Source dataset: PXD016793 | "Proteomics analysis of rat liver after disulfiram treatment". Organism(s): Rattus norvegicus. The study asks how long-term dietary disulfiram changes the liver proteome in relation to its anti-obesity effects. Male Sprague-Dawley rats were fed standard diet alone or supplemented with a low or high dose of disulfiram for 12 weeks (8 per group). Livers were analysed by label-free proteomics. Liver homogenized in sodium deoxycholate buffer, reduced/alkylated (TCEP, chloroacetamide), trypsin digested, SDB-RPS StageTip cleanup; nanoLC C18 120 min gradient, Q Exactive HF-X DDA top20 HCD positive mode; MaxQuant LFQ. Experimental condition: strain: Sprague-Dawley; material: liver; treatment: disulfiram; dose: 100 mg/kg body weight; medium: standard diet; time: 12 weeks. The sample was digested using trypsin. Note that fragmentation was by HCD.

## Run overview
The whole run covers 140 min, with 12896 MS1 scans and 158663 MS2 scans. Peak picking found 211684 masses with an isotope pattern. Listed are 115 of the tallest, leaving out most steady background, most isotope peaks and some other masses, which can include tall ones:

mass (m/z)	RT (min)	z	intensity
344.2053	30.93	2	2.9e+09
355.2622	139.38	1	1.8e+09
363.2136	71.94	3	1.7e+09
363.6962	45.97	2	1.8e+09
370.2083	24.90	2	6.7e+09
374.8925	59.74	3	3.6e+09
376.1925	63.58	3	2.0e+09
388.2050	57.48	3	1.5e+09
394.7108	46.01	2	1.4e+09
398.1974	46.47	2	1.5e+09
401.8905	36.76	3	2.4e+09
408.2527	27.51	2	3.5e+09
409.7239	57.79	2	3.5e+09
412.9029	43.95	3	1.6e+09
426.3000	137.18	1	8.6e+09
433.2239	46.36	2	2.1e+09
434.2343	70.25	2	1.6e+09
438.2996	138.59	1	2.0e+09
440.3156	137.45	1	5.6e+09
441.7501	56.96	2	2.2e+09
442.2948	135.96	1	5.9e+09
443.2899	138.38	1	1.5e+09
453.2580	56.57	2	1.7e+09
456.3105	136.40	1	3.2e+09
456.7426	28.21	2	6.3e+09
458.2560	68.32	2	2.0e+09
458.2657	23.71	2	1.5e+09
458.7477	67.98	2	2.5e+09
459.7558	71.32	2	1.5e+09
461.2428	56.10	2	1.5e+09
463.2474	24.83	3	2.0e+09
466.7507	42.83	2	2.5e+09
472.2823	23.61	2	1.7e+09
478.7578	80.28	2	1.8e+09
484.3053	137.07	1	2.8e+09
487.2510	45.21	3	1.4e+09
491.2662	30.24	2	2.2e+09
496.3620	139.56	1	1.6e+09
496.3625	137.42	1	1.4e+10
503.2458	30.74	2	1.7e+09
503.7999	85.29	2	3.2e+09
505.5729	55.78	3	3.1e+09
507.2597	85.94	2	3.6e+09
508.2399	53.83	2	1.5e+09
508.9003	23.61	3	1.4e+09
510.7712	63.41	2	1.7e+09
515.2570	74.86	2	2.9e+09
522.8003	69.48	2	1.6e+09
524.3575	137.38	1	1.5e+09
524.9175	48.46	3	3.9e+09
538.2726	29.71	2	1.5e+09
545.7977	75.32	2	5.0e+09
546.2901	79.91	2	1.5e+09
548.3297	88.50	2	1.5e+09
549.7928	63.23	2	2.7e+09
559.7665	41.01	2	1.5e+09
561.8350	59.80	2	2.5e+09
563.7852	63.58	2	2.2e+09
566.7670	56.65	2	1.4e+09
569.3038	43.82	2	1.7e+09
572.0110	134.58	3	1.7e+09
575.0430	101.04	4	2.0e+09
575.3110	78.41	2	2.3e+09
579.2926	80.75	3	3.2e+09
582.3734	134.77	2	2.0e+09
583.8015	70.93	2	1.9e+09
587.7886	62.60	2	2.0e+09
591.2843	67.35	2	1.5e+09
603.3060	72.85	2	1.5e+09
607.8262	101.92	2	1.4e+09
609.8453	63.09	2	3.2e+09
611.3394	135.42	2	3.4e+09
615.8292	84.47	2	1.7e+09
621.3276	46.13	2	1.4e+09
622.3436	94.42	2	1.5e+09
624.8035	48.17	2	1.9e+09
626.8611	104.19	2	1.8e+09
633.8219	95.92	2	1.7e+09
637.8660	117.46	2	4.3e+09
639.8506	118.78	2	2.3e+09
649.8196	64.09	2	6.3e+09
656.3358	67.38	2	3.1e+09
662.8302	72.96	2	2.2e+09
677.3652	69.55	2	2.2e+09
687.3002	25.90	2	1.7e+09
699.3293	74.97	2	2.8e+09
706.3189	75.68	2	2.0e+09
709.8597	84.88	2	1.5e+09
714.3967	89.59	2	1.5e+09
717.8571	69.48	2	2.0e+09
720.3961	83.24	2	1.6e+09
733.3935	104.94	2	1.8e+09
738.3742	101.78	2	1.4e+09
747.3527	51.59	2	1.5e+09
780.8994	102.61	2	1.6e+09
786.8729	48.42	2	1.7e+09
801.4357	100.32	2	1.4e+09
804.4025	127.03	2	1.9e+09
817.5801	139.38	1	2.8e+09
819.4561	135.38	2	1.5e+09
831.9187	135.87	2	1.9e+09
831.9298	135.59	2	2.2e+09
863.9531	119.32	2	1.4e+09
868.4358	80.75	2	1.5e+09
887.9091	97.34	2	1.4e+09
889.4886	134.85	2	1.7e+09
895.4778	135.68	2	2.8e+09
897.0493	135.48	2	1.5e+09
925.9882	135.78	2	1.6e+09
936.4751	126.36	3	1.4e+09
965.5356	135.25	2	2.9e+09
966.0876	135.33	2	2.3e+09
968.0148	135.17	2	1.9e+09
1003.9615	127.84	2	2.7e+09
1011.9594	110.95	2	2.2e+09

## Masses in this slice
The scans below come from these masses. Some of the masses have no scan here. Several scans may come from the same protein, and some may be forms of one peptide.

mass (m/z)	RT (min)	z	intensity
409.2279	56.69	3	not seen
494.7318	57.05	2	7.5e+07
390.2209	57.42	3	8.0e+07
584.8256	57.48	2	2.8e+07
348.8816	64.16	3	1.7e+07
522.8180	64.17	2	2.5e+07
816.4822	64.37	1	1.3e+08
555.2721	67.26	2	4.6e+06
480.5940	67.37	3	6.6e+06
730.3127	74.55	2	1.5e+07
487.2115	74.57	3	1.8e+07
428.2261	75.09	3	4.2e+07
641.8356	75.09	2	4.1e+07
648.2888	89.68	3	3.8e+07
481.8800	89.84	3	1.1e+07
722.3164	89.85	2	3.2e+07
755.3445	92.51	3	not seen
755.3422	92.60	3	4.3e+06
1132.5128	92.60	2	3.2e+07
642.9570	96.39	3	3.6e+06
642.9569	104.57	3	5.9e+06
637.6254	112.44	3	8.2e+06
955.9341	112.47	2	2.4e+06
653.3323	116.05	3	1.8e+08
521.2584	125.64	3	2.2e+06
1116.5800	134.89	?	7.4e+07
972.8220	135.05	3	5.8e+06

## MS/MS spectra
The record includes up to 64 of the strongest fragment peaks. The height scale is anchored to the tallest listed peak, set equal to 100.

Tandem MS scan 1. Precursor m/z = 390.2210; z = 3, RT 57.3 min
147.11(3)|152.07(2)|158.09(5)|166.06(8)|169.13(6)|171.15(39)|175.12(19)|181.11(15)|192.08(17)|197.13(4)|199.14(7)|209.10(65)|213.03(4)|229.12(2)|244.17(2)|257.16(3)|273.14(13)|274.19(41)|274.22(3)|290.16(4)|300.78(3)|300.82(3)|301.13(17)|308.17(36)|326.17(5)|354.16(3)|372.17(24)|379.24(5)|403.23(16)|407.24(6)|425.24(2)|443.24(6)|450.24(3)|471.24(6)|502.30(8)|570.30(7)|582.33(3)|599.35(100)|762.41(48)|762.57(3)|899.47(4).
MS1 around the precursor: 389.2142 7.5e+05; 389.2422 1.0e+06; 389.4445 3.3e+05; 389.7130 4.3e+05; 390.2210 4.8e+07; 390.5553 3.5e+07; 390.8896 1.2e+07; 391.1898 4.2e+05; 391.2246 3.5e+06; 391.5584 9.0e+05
Ranking: {"VVAHYPVEVR": "99%"}
Fragment annotation: 158.09 y1-NH3; 169.13 int(PV-CO); 171.15 a2; 175.12 y1; 181.11 int(AH-CO); 197.13 int(PV); 199.14 b2; 209.10 int(AH); 229.12 int(VE); 257.16 y2-NH3; 273.14 int(HY-CO); 274.19 y2; 301.13 int(HY); 308.17 int(VAH); 326.17 int(PVE); 372.17 int(AHY); 379.24 a4; 403.23 y3; 407.24 b4; 425.24 int(PVEV); 450.24 y7++; 471.24 int(VAHY); 502.30 y4; 570.30 b5; 582.33 y5-NH3; 599.35 y5; 762.41 y6; 899.47 y7

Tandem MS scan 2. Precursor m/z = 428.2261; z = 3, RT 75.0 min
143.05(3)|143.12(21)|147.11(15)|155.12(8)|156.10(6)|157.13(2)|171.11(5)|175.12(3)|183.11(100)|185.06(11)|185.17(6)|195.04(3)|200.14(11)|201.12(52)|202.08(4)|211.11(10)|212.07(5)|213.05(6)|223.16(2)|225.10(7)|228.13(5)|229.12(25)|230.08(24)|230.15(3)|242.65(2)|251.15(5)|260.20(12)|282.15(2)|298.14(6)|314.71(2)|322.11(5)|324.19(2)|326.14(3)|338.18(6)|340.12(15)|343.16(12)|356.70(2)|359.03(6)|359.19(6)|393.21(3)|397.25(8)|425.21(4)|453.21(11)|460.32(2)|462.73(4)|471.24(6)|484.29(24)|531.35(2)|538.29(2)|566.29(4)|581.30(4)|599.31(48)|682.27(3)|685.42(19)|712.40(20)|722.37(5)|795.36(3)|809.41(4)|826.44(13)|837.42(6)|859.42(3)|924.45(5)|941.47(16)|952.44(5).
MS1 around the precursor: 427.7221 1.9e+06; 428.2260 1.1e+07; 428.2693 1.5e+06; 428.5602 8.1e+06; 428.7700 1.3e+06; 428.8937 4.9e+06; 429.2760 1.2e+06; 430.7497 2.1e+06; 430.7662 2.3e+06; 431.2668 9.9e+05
Ranking: {"EVLDNLDSHLK": "99%"}
Fragment annotation: 147.11 y1; 201.12 a2; 202.08 int(DN-CO); 211.11 b2-H2O; 223.16 int(HL-CO); 225.10 int(SH); 229.12 b2; 230.08 int(DN); 242.65 y4++; 251.15 int(HL); 260.20 y2; 322.11 int(DSH-H2O); 324.19 b3-H2O; 338.18 int(SHL); 340.12 int(DSH); 343.16 int(LDN); 356.70 y6++; 397.25 y3; 453.21 int(LDSH); 462.73 y8-NH3++; 471.24 y8++; 484.29 y4; 581.30 y5-H2O; 599.31 y5; 712.40 y6; 809.41 y7-NH3; 826.44 y7; 924.45 y8-NH3; 941.47 y8
Further peaks fit a co-eluting peptide: AVGPASILK (2+), giving 171.11 b2; 228.13 b3; 460.32 y4; 531.35 y5; 685.42 y7

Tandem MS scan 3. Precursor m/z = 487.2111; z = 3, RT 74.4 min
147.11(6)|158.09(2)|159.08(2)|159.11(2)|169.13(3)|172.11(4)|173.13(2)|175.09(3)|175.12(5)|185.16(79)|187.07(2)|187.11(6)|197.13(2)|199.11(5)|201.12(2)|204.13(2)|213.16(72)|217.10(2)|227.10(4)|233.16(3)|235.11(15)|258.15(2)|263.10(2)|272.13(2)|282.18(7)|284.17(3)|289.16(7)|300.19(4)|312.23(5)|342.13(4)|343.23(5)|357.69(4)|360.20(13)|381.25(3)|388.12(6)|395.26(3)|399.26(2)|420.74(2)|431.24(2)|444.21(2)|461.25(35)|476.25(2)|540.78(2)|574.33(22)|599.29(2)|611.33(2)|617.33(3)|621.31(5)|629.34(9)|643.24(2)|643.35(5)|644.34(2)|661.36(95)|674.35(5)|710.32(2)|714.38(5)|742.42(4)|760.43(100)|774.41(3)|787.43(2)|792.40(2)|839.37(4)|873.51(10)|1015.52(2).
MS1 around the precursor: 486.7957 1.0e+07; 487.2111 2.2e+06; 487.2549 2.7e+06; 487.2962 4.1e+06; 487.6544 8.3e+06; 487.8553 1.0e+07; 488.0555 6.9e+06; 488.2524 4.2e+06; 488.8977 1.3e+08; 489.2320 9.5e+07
Ranking: {"DFEEM[Oxidation]YPTFHK": "90%"}
Fragment annotation: 147.11 y1; 235.11 a2; 263.10 b2; 284.17 y2; 431.24 y3; 611.33 y5-H2O; 629.34 y5; 792.40 y6

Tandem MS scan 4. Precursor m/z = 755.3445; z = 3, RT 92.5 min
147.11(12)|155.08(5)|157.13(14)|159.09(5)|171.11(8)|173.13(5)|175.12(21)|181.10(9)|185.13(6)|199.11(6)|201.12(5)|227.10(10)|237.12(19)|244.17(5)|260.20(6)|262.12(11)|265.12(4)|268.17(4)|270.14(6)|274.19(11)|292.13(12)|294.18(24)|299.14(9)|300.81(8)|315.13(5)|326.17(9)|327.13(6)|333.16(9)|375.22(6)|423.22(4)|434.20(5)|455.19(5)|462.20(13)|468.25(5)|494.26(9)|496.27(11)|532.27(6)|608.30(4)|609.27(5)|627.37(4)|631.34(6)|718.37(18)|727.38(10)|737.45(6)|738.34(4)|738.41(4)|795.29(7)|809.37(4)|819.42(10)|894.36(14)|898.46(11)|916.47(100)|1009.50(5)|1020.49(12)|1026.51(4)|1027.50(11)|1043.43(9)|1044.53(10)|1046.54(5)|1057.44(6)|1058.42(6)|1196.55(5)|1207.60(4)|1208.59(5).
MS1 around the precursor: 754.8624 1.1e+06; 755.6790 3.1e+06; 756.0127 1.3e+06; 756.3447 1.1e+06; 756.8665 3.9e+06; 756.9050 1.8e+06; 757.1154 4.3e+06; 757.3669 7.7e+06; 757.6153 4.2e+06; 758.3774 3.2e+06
Ranking: {"TYGC[Carbamidomethyl]SPEVYYQPTSVEEVR": "99%"}
Fragment annotation: 171.11 int(PT-CO); 175.12 y1; 181.10 int(PT-H2O); 199.11 int(PT); 227.10 int(PE); 237.12 a2; 265.12 b2; 274.19 y2; 292.13 int(YQ); 299.14 int(YY-CO); 326.17 int(PEV); 327.13 int(YY); 455.19 int(YYQ); 532.27 y4; 631.34 y5; 718.37 y6; 795.29 b7; 819.42 y7; 894.36 b8; 898.46 y8-H2O; 916.47 y8; 1026.51 y9-H2O; 1027.50 y9-NH3; 1044.53 y9; 1057.44 b9; 1207.60 y10; 1208.59 y10 iso1

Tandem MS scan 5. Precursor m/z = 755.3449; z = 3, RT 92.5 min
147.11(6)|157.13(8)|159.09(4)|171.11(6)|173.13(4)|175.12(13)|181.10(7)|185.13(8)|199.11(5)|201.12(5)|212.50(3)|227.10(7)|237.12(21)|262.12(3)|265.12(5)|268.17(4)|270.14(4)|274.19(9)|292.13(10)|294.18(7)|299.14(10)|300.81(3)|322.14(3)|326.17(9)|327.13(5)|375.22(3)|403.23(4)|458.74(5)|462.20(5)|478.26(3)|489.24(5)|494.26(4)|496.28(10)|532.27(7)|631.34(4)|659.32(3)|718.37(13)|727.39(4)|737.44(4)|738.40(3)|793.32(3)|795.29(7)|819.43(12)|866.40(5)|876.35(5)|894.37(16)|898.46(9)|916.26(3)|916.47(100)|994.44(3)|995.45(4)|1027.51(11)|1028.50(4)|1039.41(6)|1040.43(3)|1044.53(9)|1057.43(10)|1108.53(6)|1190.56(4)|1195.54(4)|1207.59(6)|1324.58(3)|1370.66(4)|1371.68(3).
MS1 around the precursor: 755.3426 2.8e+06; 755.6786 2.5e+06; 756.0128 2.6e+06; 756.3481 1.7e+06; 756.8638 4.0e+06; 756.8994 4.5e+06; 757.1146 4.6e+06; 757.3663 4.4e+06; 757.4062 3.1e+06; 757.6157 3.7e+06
Same precursor as scan 4 and at about the same time. The peaks in common include that scan's y2, y4, y5, y6, y7, y8, y9 and y10.
Ranking: {"TYGC[Carbamidomethyl]SPEVYYQPTSVEEVR": "99%"}
Fragment annotation: 171.11 int(PT-CO); 175.12 y1; 181.10 int(PT-H2O); 199.11 int(PT); 227.10 int(PE); 237.12 a2; 265.12 b2; 274.19 y2; 292.13 int(YQ); 299.14 int(YY-CO); 322.14 b3; 326.17 int(PEV); 327.13 int(YY); 403.23 y3; 458.74 y8++; 489.24 int(PEVY); 532.27 y4; 631.34 y5; 718.37 y6; 795.29 b7; 819.43 y7; 876.35 b8-H2O; 894.37 b8; 898.46 y8-H2O; 916.47 y8; 1027.51 y9-NH3; 1039.41 b9-H2O; 1044.53 y9; 1057.43 b9; 1190.56 y10-NH3; 1207.59 y10; 1370.66 y11

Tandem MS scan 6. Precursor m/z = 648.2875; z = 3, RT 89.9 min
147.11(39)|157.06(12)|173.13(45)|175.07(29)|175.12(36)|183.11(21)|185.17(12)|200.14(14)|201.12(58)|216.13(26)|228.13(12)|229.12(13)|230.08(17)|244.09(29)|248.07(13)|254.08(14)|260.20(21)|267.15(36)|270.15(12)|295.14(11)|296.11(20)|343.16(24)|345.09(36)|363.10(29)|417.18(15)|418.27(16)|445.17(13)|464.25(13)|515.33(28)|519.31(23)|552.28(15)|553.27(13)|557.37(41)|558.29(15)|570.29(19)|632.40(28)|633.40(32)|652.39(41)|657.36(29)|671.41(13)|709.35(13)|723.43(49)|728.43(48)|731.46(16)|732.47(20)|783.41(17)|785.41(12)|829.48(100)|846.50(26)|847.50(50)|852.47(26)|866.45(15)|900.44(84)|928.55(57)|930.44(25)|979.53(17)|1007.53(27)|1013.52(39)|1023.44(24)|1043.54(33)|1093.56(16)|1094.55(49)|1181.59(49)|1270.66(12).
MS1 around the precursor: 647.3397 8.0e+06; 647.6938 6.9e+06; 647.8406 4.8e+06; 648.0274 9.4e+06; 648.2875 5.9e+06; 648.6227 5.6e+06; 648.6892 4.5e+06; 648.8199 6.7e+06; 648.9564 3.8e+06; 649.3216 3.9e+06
Ranking: {"DSC[Carbamidomethyl]YM[Oxidation]NIIM[Oxidation]YRPYGK": "90%"}
Fragment annotation: 147.11 y1; 175.07 a2; 345.09 b3-H2O; 363.10 b3; 464.25 y4; 709.35 y11++; 783.41 y6; 866.45 y7-CH4SO; 930.44 y7; 979.53 y8-CH4SO; 1043.54 y8; 1270.66 y10

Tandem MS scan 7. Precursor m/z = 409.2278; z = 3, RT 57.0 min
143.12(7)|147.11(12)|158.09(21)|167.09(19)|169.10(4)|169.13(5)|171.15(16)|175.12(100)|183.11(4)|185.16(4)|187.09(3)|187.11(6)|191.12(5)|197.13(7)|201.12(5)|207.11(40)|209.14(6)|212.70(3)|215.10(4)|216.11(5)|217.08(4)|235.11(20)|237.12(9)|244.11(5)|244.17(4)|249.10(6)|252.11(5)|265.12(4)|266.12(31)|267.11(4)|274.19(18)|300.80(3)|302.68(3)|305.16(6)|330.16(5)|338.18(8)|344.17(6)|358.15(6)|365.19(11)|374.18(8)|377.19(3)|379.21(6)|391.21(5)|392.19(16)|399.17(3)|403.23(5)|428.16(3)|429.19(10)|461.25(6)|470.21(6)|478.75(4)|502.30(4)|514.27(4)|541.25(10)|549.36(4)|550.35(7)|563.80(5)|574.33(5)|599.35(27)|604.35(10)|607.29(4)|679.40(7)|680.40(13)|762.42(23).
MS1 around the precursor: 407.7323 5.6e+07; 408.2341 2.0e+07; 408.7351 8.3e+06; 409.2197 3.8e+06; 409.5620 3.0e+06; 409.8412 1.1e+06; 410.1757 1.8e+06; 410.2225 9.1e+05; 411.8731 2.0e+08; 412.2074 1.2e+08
Relative to scan 1, this peptide measures about 57.02 Da heavier. The peaks in common include that scan's y1, y2, y3, y4, y5 and y6. Moved by the same mass, divided by the ion's charge: that scan's y7++ to 478.75.
Ranking: {"VVAH[Carbamidomethyl]YPVEVR": "90%"}
Fragment annotation: 158.09 y1-NH3; 171.15 a2; 175.12 y1; 274.19 y2; 305.16 b5-H2O++; 365.19 int(VAH[Carbamidomethyl]); 403.23 y3; 429.19 int(AH[Carbamidomethyl]Y); 478.75 y7++; 502.30 y4; 514.27 y8++; 563.80 y9++; 599.35 y5; 762.42 y6

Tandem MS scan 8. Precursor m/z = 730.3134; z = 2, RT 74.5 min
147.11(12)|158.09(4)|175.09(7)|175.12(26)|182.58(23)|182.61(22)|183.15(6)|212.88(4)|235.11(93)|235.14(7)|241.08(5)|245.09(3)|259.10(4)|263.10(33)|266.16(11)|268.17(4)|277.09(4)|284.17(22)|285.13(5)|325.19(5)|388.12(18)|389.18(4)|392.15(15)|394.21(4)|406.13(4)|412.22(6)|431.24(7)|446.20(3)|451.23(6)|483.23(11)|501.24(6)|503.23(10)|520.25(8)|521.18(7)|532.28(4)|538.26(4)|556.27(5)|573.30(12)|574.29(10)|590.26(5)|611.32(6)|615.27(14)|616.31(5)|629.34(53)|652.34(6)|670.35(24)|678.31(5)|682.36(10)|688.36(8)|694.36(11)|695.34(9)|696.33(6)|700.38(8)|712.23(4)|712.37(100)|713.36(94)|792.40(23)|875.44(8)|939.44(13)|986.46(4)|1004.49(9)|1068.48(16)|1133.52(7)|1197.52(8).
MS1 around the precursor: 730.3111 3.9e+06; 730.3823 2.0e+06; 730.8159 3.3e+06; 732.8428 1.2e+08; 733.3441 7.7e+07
Same neutral mass as scan 3, at another charge and at about the same time. The peaks in common include that scan's b2, y1, y2, y3, y5 and y6.
Ranking: {"DFEEM[Oxidation]YPTFHK": "99%"}
Fragment annotation: 147.11 y1; 235.11 a2; 245.09 b2-H2O; 263.10 b2; 266.16 y2-H2O; 284.17 y2; 388.12 int(EEM[Oxidation]-H2O); 392.15 b3; 406.13 int(EEM[Oxidation]); 431.24 y3; 521.18 b4; 532.28 y4; 590.26 y9-H2O++; 611.32 y5-H2O; 629.34 y5; 792.40 y6; 875.44 y7-CH4SO; 939.44 y7; 1068.48 y8; 1133.52 y9-CH4SO; 1197.52 y9

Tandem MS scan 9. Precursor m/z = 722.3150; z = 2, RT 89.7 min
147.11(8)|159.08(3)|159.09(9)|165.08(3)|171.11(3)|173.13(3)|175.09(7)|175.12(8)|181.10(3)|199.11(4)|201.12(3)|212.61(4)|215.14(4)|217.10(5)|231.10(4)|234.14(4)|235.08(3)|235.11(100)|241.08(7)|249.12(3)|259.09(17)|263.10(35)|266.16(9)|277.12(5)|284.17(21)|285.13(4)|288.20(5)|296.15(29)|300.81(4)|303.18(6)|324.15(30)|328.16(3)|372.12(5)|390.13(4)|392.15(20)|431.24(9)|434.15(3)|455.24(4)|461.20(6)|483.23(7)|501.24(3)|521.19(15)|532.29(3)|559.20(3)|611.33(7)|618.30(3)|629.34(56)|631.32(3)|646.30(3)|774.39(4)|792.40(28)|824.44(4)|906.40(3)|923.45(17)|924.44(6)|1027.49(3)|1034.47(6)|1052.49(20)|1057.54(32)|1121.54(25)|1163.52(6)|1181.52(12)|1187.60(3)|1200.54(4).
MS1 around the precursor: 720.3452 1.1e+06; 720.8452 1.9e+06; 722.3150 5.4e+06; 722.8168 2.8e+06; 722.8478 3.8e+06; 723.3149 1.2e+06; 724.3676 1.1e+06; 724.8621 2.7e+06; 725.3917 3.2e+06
Relative to scan 3, the neutral mass is about 16.00 Da lighter. Recurring here: scan 3's b2, y1, y2, y3, y5 and y6.
Ranking: {"DFEEMYPTFHK": "99%"}
Fragment annotation: 147.11 y1; 171.11 int(PT-CO); 181.10 int(PT-H2O); 199.11 int(PT); 231.10 int(EE-CO); 235.11 a2; 241.08 int(EE-H2O); 249.12 int(TF); 259.09 int(EE); 263.10 b2; 266.16 y2-H2O; 277.12 int(FE); 284.17 y2; 285.13 int(FH); 372.12 int(EEM-H2O); 390.13 int(EEM); 392.15 b3; 431.24 y3; 483.23 int(PTFH); 521.19 b4; 532.29 y4; 611.33 y5-H2O; 629.34 y5; 774.39 y6-H2O; 792.40 y6; 923.45 y7; 1034.47 y8-H2O; 1052.49 y8; 1163.52 y9-H2O; 1181.52 y9

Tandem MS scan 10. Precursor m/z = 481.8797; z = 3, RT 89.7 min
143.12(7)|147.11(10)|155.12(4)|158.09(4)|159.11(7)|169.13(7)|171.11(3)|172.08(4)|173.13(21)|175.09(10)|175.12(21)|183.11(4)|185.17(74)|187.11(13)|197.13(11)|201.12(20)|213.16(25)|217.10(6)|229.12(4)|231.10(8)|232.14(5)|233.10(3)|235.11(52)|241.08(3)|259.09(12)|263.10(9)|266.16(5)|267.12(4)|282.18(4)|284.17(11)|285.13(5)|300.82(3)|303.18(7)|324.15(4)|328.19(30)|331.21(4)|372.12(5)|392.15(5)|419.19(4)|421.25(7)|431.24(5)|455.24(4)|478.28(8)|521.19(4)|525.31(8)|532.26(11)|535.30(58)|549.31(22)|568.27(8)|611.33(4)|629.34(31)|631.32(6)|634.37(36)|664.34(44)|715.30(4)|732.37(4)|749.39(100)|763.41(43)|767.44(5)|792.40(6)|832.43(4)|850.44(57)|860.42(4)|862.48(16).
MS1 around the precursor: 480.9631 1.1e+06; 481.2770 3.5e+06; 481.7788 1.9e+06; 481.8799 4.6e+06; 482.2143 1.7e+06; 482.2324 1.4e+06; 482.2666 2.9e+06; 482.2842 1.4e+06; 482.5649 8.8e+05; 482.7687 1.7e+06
The same neutral mass as scan 9, at another charge and at about the same time. Recurring here: that scan's b2, b3, b4, y1, y2, y3, y5 and y6.
Ranking: {"DFEEMYPTFHK": "90%"}
Fragment annotation: 147.11 y1; 235.11 a2; 263.10 b2; 266.16 y2-H2O; 284.17 y2; 392.15 b3; 431.24 y3; 521.19 b4; 611.33 y5-H2O; 629.34 y5; 792.40 y6
Further peaks fit a co-eluting peptide: LSVDQFVR (2+), giving 175.12 y1; 201.12 b2; 421.25 y3; 549.31 y4; 664.34 y5; 763.41 y6; 850.44 y7

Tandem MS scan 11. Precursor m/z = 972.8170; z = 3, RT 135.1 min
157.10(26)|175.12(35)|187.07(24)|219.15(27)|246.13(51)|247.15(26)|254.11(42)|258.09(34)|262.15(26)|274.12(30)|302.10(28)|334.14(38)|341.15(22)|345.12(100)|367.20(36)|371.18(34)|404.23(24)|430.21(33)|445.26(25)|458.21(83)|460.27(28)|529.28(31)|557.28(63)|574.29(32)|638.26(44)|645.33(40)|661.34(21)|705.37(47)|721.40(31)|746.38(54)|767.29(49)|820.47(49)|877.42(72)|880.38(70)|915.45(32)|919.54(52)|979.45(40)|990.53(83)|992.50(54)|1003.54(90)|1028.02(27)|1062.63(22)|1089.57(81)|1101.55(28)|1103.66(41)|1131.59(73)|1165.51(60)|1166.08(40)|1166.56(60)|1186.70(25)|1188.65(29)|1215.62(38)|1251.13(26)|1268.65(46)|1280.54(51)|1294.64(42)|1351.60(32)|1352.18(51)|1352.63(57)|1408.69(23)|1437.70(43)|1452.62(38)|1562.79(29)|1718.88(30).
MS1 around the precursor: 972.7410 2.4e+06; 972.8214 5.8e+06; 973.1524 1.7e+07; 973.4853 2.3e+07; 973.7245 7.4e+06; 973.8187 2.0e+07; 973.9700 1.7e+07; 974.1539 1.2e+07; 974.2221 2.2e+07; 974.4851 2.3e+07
Ranking: {"HGILATQVVALTLM[Oxidation]TADGEVLEC[Carbamidomethyl]SESR": "99%"}
Fragment annotation: 175.12 y1; 262.15 y2; 302.10 int(DGE); 460.27 b9++; 638.26 y5; 721.40 b7; 767.29 y6; 820.47 b8; 880.38 y7; 919.54 b9; 979.45 y8; 1103.66 b11; 1131.59 b22-NH3++; 1165.51 y10; 1186.70 b12-H2O; 1280.54 y11; 1351.60 y12; 1452.62 y13

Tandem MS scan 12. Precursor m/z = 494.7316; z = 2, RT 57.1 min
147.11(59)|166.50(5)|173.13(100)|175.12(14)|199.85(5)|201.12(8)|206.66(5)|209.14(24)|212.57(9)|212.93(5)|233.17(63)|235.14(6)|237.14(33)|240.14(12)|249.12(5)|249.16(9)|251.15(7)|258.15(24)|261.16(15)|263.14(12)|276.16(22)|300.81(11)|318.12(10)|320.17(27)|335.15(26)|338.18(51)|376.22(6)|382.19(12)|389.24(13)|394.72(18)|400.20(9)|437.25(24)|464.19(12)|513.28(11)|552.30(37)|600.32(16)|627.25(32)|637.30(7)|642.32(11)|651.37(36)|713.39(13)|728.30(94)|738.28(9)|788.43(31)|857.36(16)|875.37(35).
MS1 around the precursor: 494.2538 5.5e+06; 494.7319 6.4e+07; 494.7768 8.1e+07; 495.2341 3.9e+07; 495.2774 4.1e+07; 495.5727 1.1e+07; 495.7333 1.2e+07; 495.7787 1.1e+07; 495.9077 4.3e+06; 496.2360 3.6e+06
Ranking: {"IFTYEC[Carbamidomethyl]R": "99%"}
Fragment annotation: 175.12 y1; 233.17 a2; 261.16 b2; 318.12 y2-NH3; 335.15 y2; 464.19 y3; 627.25 y4; 728.30 y5; 857.36 y6-H2O; 875.37 y6
Further peaks fit a co-eluting peptide: SLHVYLEK (2+), giving 147.11 y1; 201.12 b2; 276.16 y2; 338.18 b3; 389.24 y3; 437.25 b4; 552.30 y4; 600.32 b5; 651.37 y5; 713.39 b6; 788.43 y6

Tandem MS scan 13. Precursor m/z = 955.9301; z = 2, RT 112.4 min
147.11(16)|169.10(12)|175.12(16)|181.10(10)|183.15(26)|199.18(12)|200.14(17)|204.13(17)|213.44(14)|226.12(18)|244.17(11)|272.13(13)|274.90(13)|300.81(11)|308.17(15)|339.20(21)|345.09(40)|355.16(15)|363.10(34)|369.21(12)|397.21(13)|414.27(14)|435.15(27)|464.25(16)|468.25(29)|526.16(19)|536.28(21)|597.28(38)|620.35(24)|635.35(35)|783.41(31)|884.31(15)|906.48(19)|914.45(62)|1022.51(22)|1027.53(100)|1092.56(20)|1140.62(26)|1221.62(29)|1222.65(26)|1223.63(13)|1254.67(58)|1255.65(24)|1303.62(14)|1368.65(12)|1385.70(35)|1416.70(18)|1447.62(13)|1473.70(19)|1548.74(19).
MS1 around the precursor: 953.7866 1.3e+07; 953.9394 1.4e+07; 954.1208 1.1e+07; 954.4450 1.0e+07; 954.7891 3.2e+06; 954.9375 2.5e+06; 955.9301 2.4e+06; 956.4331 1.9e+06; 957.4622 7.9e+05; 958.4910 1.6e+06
Relative to scan 6, this peptide measures about 32.00 Da lighter. Recurring here: that scan's b3, y1, y4 and y6.
Ranking: {"DSC[Carbamidomethyl]YMNIIMYRPYGK": "99%"}
Fragment annotation: 147.11 y1; 204.13 y2; 345.09 b3-H2O; 363.10 b3; 464.25 y4; 526.16 b4; 620.35 y5; 783.41 y6; 884.31 b7; 914.45 y7; 1027.53 y8; 1140.62 y9; 1254.67 y10; 1368.65 y11-NH3; 1385.70 y11; 1447.62 b11; 1548.74 y12

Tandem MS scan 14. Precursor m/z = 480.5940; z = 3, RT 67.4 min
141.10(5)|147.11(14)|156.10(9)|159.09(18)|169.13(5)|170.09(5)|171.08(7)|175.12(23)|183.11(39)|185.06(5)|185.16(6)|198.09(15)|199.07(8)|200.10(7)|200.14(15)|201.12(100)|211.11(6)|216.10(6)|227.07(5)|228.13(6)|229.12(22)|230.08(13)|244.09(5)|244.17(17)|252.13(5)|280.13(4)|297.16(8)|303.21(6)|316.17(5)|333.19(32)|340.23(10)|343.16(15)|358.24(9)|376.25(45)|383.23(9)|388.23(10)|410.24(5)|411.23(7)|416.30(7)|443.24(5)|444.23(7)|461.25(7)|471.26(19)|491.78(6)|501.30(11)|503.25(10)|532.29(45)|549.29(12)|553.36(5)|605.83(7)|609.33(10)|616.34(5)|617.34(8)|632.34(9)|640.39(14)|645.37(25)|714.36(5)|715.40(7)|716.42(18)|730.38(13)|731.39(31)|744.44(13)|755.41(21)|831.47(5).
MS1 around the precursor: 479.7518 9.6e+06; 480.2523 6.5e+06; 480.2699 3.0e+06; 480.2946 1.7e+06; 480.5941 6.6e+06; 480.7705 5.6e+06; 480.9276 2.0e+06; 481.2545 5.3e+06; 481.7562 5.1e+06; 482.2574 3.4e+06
Ranking: {"EVLDNLDSHLKR as its M+1 isotope": "99%"}
Fragment annotation: 175.12 y1; 200.14 y3-NH3++; 201.12 a2; 211.11 b2-H2O; 229.12 b2; 303.21 y2; 343.16 int(LDN); 416.30 y3; 491.78 y8++; 549.29 y9++; 553.36 y4; 605.83 y10++; 640.39 y5; 755.41 y6

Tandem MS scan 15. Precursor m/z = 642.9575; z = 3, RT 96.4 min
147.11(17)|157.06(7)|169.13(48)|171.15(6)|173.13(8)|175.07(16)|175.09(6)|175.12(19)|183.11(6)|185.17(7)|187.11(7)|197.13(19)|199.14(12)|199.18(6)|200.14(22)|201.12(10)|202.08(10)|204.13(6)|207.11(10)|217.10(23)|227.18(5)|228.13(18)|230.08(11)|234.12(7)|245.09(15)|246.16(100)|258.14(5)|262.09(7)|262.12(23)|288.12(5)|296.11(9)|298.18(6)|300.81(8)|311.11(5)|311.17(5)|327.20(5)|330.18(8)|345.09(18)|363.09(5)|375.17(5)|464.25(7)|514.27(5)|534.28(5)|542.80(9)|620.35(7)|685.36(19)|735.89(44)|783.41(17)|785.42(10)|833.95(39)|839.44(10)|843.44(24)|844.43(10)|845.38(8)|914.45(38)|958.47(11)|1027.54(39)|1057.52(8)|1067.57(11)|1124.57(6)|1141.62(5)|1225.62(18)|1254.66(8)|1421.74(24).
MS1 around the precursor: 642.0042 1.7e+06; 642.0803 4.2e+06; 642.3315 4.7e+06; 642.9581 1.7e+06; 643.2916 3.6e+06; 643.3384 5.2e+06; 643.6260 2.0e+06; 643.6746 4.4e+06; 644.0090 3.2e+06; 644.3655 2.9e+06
Compared with scan 6, this peptide measures about 15.99 Da lighter. Shared peaks include scan 6's b3, y1, y4 and y6. Moved by the same mass: scan 6's y7 to 914.45, y8 to 1027.54, y10 to 1254.66.
Ranking: {"DSC[Carbamidomethyl]YM[Oxidation]NIIMYRPYGK": "99%"}
Fragment annotation: 147.11 y1; 175.07 a2; 187.11 y2-NH3; 204.13 y2; 345.09 b3-H2O; 363.09 b3; 375.17 int(M[Oxidation]NI); 464.25 y4; 514.27 y8++; 620.35 y5; 783.41 y6; 914.45 y7; 1027.54 y8; 1254.66 y10

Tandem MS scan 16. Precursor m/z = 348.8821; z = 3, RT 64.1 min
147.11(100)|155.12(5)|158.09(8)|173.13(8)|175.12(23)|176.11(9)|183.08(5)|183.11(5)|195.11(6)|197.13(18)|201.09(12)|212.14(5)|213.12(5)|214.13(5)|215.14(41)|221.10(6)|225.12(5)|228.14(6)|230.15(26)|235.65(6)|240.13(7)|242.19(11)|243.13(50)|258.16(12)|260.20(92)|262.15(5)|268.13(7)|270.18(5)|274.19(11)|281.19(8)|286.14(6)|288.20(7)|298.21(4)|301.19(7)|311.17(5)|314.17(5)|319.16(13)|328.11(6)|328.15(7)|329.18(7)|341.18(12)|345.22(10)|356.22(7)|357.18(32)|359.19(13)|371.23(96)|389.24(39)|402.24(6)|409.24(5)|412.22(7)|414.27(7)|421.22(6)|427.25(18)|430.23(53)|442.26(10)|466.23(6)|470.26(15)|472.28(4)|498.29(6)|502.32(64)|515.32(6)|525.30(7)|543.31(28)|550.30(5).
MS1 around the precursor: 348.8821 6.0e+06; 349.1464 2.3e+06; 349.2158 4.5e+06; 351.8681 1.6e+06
Ranking: {"TKEALLELK": "99%"}
Fragment annotation: 147.11 y1; 183.08 int(EA-H2O); 201.09 int(EA); 212.14 b2-H2O; 213.12 b2-NH3; 215.14 int(LE-CO); 225.12 int(LE-H2O); 230.15 b2; 242.19 y2-H2O; 243.13 int(LE); 260.20 y2; 298.21 int(ALL); 311.17 int(KEA-H2O); 314.17 int(EAL); 329.18 int(KEA); 341.18 b3-H2O; 356.22 int(LLE); 359.19 b3; 371.23 y3-H2O; 389.24 y3; 402.24 a4; 412.22 b4-H2O; 427.25 int(EALL); 430.23 b4; 442.26 int(KEAL); 502.32 y4; 515.32 a5; 525.30 b5-H2O; 543.31 b5

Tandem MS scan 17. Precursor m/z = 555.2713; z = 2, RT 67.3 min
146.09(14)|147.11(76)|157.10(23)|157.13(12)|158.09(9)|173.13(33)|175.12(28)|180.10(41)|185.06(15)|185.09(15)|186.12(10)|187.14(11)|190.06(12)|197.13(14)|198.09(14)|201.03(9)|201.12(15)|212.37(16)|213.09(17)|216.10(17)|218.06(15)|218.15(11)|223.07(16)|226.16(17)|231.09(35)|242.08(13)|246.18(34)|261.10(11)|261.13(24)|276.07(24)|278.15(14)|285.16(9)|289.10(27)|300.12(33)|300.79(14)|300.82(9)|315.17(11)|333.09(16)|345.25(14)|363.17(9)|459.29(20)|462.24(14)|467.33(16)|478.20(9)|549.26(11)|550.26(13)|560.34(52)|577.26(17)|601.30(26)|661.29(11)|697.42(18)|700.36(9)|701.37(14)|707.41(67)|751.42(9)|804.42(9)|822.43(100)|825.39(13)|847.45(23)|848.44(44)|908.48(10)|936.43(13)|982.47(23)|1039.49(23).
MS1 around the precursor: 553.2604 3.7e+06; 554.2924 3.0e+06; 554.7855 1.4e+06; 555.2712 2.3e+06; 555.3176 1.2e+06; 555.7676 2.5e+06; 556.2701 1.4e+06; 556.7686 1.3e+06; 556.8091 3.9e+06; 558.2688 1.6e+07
Ranking: {"GVQFQNW[Dioxidation]AK": "40%"}
Fragment annotation: 147.11 y1; 157.10 b2; 201.12 y2-NH3; 218.15 y2; 285.16 b3; 550.26 y4; 661.29 y5-NH3; 825.39 y6

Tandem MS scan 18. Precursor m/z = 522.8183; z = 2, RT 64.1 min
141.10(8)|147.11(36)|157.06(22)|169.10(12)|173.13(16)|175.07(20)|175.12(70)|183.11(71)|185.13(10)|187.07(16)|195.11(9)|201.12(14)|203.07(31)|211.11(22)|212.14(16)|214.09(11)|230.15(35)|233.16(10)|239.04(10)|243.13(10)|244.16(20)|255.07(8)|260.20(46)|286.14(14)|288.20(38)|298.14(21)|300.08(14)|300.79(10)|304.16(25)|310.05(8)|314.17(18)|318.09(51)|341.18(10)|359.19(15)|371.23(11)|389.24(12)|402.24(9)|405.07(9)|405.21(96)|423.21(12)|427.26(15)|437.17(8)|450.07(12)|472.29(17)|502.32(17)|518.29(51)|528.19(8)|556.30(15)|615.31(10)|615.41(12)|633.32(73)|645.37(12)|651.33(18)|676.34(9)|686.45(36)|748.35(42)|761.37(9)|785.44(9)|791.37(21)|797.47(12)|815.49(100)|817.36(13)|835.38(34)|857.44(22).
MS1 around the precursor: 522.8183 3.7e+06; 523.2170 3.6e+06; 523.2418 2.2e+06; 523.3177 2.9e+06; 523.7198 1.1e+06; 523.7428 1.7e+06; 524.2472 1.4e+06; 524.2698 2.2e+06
Same neutral mass as scan 16, at another charge and at about the same time. The peaks in common include that scan's b2, b3, y1, y2, y3 and y4.
Ranking: {"TKEALLELK": "99%"}
Fragment annotation: 147.11 y1; 212.14 b2-H2O; 230.15 b2; 260.20 y2; 314.17 int(EAL); 341.18 b3-H2O; 359.19 b3; 371.23 y3-H2O; 389.24 y3; 427.26 int(EALL); 472.29 y8++; 502.32 y4; 615.41 y5; 686.45 y6; 785.44 b7; 797.47 y7-H2O; 815.49 y7

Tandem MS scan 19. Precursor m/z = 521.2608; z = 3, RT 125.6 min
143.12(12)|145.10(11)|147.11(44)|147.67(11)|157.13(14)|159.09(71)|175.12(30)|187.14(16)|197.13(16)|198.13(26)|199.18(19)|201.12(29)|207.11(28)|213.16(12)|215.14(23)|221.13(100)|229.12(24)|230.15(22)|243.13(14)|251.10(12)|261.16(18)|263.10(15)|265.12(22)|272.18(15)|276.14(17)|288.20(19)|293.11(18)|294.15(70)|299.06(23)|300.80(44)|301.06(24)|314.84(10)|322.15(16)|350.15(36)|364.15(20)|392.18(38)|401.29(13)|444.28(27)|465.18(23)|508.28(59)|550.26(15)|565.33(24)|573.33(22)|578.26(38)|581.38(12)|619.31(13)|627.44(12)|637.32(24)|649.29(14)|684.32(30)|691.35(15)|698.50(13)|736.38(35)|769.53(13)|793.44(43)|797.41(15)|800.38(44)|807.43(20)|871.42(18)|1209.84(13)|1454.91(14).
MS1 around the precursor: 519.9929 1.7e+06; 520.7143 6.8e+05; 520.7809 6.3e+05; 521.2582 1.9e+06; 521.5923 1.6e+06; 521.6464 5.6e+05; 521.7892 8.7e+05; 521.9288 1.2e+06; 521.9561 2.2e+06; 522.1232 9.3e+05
Ranking: {"LDYWLAYETIM[Oxidation]K": "99%"}
Fragment annotation: 147.11 y1; 159.09 imm. W; 201.12 a2; 229.12 b2; 230.15 y2-CH4SO; 276.14 y2-H2O; 294.15 y2; 364.15 int(AYE); 392.18 b3; 444.28 y4-CH4SO; 465.18 int(DYW); 508.28 y4; 573.33 y5-CH4SO; 578.26 b4; 619.31 y5-H2O; 637.32 y5; 691.35 b5; 800.38 y6; 871.42 y7

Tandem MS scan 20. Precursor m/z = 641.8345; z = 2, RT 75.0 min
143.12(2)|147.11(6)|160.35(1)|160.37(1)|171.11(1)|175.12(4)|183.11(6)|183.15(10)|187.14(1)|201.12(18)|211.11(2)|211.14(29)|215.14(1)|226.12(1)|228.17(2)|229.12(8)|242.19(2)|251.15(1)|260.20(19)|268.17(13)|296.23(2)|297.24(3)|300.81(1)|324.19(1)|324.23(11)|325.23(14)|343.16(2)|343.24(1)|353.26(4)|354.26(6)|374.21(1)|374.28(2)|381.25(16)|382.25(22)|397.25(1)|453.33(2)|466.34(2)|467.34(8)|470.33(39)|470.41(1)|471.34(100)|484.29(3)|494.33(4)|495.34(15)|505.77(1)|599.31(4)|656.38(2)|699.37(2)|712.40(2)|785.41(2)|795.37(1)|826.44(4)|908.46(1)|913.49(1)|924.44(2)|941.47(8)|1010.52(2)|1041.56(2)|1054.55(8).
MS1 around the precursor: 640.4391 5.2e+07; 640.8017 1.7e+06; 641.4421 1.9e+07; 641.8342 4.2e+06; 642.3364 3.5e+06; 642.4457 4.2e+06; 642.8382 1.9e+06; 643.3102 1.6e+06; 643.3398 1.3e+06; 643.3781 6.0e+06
Same neutral mass as scan 2, at another charge and at about the same time. The peaks in common include scan 2's y1, y2, y3, y4, y5, y6, y7 and y8.
Ranking: {"EVLDNLDSHLK": "99%"}
Fragment annotation: 147.11 y1; 201.12 a2; 211.11 b2-H2O; 229.12 b2; 242.19 y2-H2O; 260.20 y2; 324.19 b3-H2O; 343.16 int(LDN); 397.25 y3; 484.29 y4; 599.31 y5; 712.40 y6; 826.44 y7; 924.44 y8-NH3; 941.47 y8; 1054.55 y9

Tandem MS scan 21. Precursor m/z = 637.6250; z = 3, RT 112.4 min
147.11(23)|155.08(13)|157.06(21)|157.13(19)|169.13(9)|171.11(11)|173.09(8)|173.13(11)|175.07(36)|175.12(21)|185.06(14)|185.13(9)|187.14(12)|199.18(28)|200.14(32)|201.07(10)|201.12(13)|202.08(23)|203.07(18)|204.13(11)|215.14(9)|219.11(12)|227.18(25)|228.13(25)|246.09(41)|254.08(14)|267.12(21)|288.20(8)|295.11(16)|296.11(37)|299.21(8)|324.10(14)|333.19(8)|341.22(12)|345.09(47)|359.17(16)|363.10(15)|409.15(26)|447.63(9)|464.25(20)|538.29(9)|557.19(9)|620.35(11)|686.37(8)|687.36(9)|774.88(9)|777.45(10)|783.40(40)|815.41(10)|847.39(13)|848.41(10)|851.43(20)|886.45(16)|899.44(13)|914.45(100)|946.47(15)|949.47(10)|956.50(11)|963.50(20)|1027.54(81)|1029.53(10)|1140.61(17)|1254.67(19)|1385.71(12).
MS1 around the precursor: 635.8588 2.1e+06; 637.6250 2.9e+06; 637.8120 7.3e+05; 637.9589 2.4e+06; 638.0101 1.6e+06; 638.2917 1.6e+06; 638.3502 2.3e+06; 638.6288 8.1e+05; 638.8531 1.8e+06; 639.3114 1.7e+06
The same neutral mass as scan 13, in a different charge state and at about the same time. Shared peaks include scan 13's y4, y5, y6, y7, y8, y9, y10 and y11.
Ranking: {"DSC[Carbamidomethyl]YMNIIMYRPYGK": "99%"}
Fragment annotation: 147.11 y1; 175.07 a2; 185.06 b2-H2O; 203.07 b2; 204.13 y2; 341.22 int(NII); 345.09 b3-H2O; 359.17 int(MNI); 363.10 b3; 409.15 int(YMN); 464.25 y4; 620.35 y5; 774.88 y12++; 783.40 y6; 914.45 y7; 1027.54 y8; 1140.61 y9; 1254.67 y10; 1385.71 y11

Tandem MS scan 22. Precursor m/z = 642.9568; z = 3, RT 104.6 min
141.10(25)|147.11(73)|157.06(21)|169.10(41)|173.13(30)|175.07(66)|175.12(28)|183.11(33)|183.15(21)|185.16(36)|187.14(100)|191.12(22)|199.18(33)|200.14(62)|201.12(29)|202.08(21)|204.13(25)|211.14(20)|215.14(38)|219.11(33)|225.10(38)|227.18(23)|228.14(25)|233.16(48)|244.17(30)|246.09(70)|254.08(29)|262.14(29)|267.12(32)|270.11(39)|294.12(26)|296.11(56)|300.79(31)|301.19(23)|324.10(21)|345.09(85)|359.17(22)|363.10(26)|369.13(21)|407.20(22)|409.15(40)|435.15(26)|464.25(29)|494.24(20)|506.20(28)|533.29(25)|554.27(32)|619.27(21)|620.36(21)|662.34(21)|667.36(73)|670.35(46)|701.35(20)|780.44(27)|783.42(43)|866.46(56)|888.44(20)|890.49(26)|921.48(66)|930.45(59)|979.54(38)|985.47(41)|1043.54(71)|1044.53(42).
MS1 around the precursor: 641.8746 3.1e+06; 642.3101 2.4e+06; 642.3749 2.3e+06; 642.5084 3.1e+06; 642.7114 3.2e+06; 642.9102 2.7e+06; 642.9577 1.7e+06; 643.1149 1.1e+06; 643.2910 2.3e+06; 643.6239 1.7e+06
The same precursor as scan 15, but 8 min later. A modification may sit on another residue here, which would move the fragments between the two sites. Recurring here: scan 15's b3, y1, y2, y4, y5 and y6.
Ranking: {"DSC[Carbamidomethyl]YMNIIM[Oxidation]YRPYGK": "99%"}
Fragment annotation: 147.11 y1; 175.07 a2; 204.13 y2; 345.09 b3-H2O; 359.17 int(MNI); 363.10 b3; 409.15 int(YMN); 464.25 y4; 620.36 y5; 701.35 y11++; 783.42 y6; 866.46 y7-CH4SO; 930.45 y7; 979.54 y8-CH4SO; 1043.54 y8

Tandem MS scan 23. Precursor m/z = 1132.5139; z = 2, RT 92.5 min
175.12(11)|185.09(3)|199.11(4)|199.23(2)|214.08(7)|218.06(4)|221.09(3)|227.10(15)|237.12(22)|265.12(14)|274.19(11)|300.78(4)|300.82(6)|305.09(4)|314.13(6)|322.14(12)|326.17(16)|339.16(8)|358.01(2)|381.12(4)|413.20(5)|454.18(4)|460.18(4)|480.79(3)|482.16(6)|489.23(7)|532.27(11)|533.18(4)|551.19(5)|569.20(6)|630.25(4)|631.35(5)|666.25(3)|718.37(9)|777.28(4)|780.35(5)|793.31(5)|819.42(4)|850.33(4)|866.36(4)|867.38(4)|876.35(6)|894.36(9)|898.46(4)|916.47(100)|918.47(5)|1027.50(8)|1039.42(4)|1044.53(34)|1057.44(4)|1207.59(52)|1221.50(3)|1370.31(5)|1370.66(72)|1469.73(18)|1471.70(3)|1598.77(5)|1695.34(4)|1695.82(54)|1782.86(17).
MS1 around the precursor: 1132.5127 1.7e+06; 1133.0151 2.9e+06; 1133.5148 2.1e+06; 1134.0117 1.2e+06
Same neutral mass as scan 5, in a different charge state and at about the same time. Recurring here: that scan's y4, y5, y6, y7, y8, y9, y10 and y11.
Ranking: {"TYGC[Carbamidomethyl]SPEVYYQPTSVEEVR": "99%"}
Fragment annotation: 175.12 y1; 185.09 int(SP); 199.11 int(PT); 218.06 int(GC[Carbamidomethyl]); 221.09 int(YG); 227.10 int(PE); 237.12 a2; 265.12 b2; 274.19 y2; 305.09 int(GC[Carbamidomethyl]S); 314.13 int(SPE); 322.14 b3; 326.17 int(PEV); 381.12 int(YGC[Carbamidomethyl]); 413.20 int(SPEV); 454.18 a4; 482.16 b4; 489.23 int(PEVY); 532.27 y4; 551.19 b5-H2O; 569.20 b5; 631.35 y5; 666.25 b6; 718.37 y6; 777.28 b7-H2O; 780.35 int(PEVYYQ); 819.42 y7; 876.35 b8-H2O; 894.36 b8; 898.46 y8-H2O; 916.47 y8; 1027.50 y9-NH3; 1039.42 b9-H2O; 1044.53 y9; 1057.44 b9; 1207.59 y10; 1370.66 y11; 1469.73 y12; 1598.77 y13; 1695.82 y14; 1782.86 y15

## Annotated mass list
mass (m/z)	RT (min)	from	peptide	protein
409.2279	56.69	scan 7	VVAH[Carbamidomethyl]YPVEVR	Gulo
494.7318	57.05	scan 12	IFTYEC[Carbamidomethyl]R	Gulo
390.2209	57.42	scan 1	VVAHYPVEVR	Gulo
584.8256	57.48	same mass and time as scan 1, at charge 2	VVAHYPVEVR	Gulo
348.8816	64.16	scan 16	TKEALLELK	Gulo
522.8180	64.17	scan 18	TKEALLELK	Gulo
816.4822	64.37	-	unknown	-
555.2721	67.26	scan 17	GVQFQNW[Dioxidation]AK (only a guess)	Gulo, if the peptide is right
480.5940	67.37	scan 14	EVLDNLDSHLKR as its M+1 isotope	Gulo
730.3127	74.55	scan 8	DFEEM[Oxidation]YPTFHK	Gulo
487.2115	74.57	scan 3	DFEEM[Oxidation]YPTFHK	Gulo
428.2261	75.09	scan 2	EVLDNLDSHLK	Gulo
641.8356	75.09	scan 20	EVLDNLDSHLK	Gulo
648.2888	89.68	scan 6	DSC[Carbamidomethyl]YM[Oxidation]NIIM[Oxidation]YRPYGK	Gulo
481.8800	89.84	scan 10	DFEEMYPTFHK	Gulo
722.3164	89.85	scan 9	DFEEMYPTFHK	Gulo
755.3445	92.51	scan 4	TYGC[Carbamidomethyl]SPEVYYQPTSVEEVR	Gulo
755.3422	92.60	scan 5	TYGC[Carbamidomethyl]SPEVYYQPTSVEEVR	Gulo
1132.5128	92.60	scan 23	TYGC[Carbamidomethyl]SPEVYYQPTSVEEVR	Gulo
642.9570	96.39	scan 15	DSC[Carbamidomethyl]YM[Oxidation]NIIMYRPYGK	Gulo
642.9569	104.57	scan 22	DSC[Carbamidomethyl]YMNIIM[Oxidation]YRPYGK	Gulo
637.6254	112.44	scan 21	DSC[Carbamidomethyl]YMNIIMYRPYGK	Gulo
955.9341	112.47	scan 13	DSC[Carbamidomethyl]YMNIIMYRPYGK	Gulo
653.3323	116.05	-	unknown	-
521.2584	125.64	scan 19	LDYWLAYETIM[Oxidation]K	Gulo
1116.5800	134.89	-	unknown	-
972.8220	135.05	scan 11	HGILATQVVALTLM[Oxidation]TADGEVLEC[Carbamidomethyl]SESR	Gulo

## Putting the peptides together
- Scans 1, 2, 3, 4, 5, 6, 7, 8, 9, 10, 11, 12, 13, 14, 15, 16, 18, 19, 20, 21, 22 and 23: 10 peptides of L-gulonolactone oxidase (Gulo, P10867). These scans cover residues 16-34, 133-159, 201-212, 295-301, 316-324, 333-342, 358-372, 377-388 and 406-416 of its 440 residues. Scan 17 may belong here too.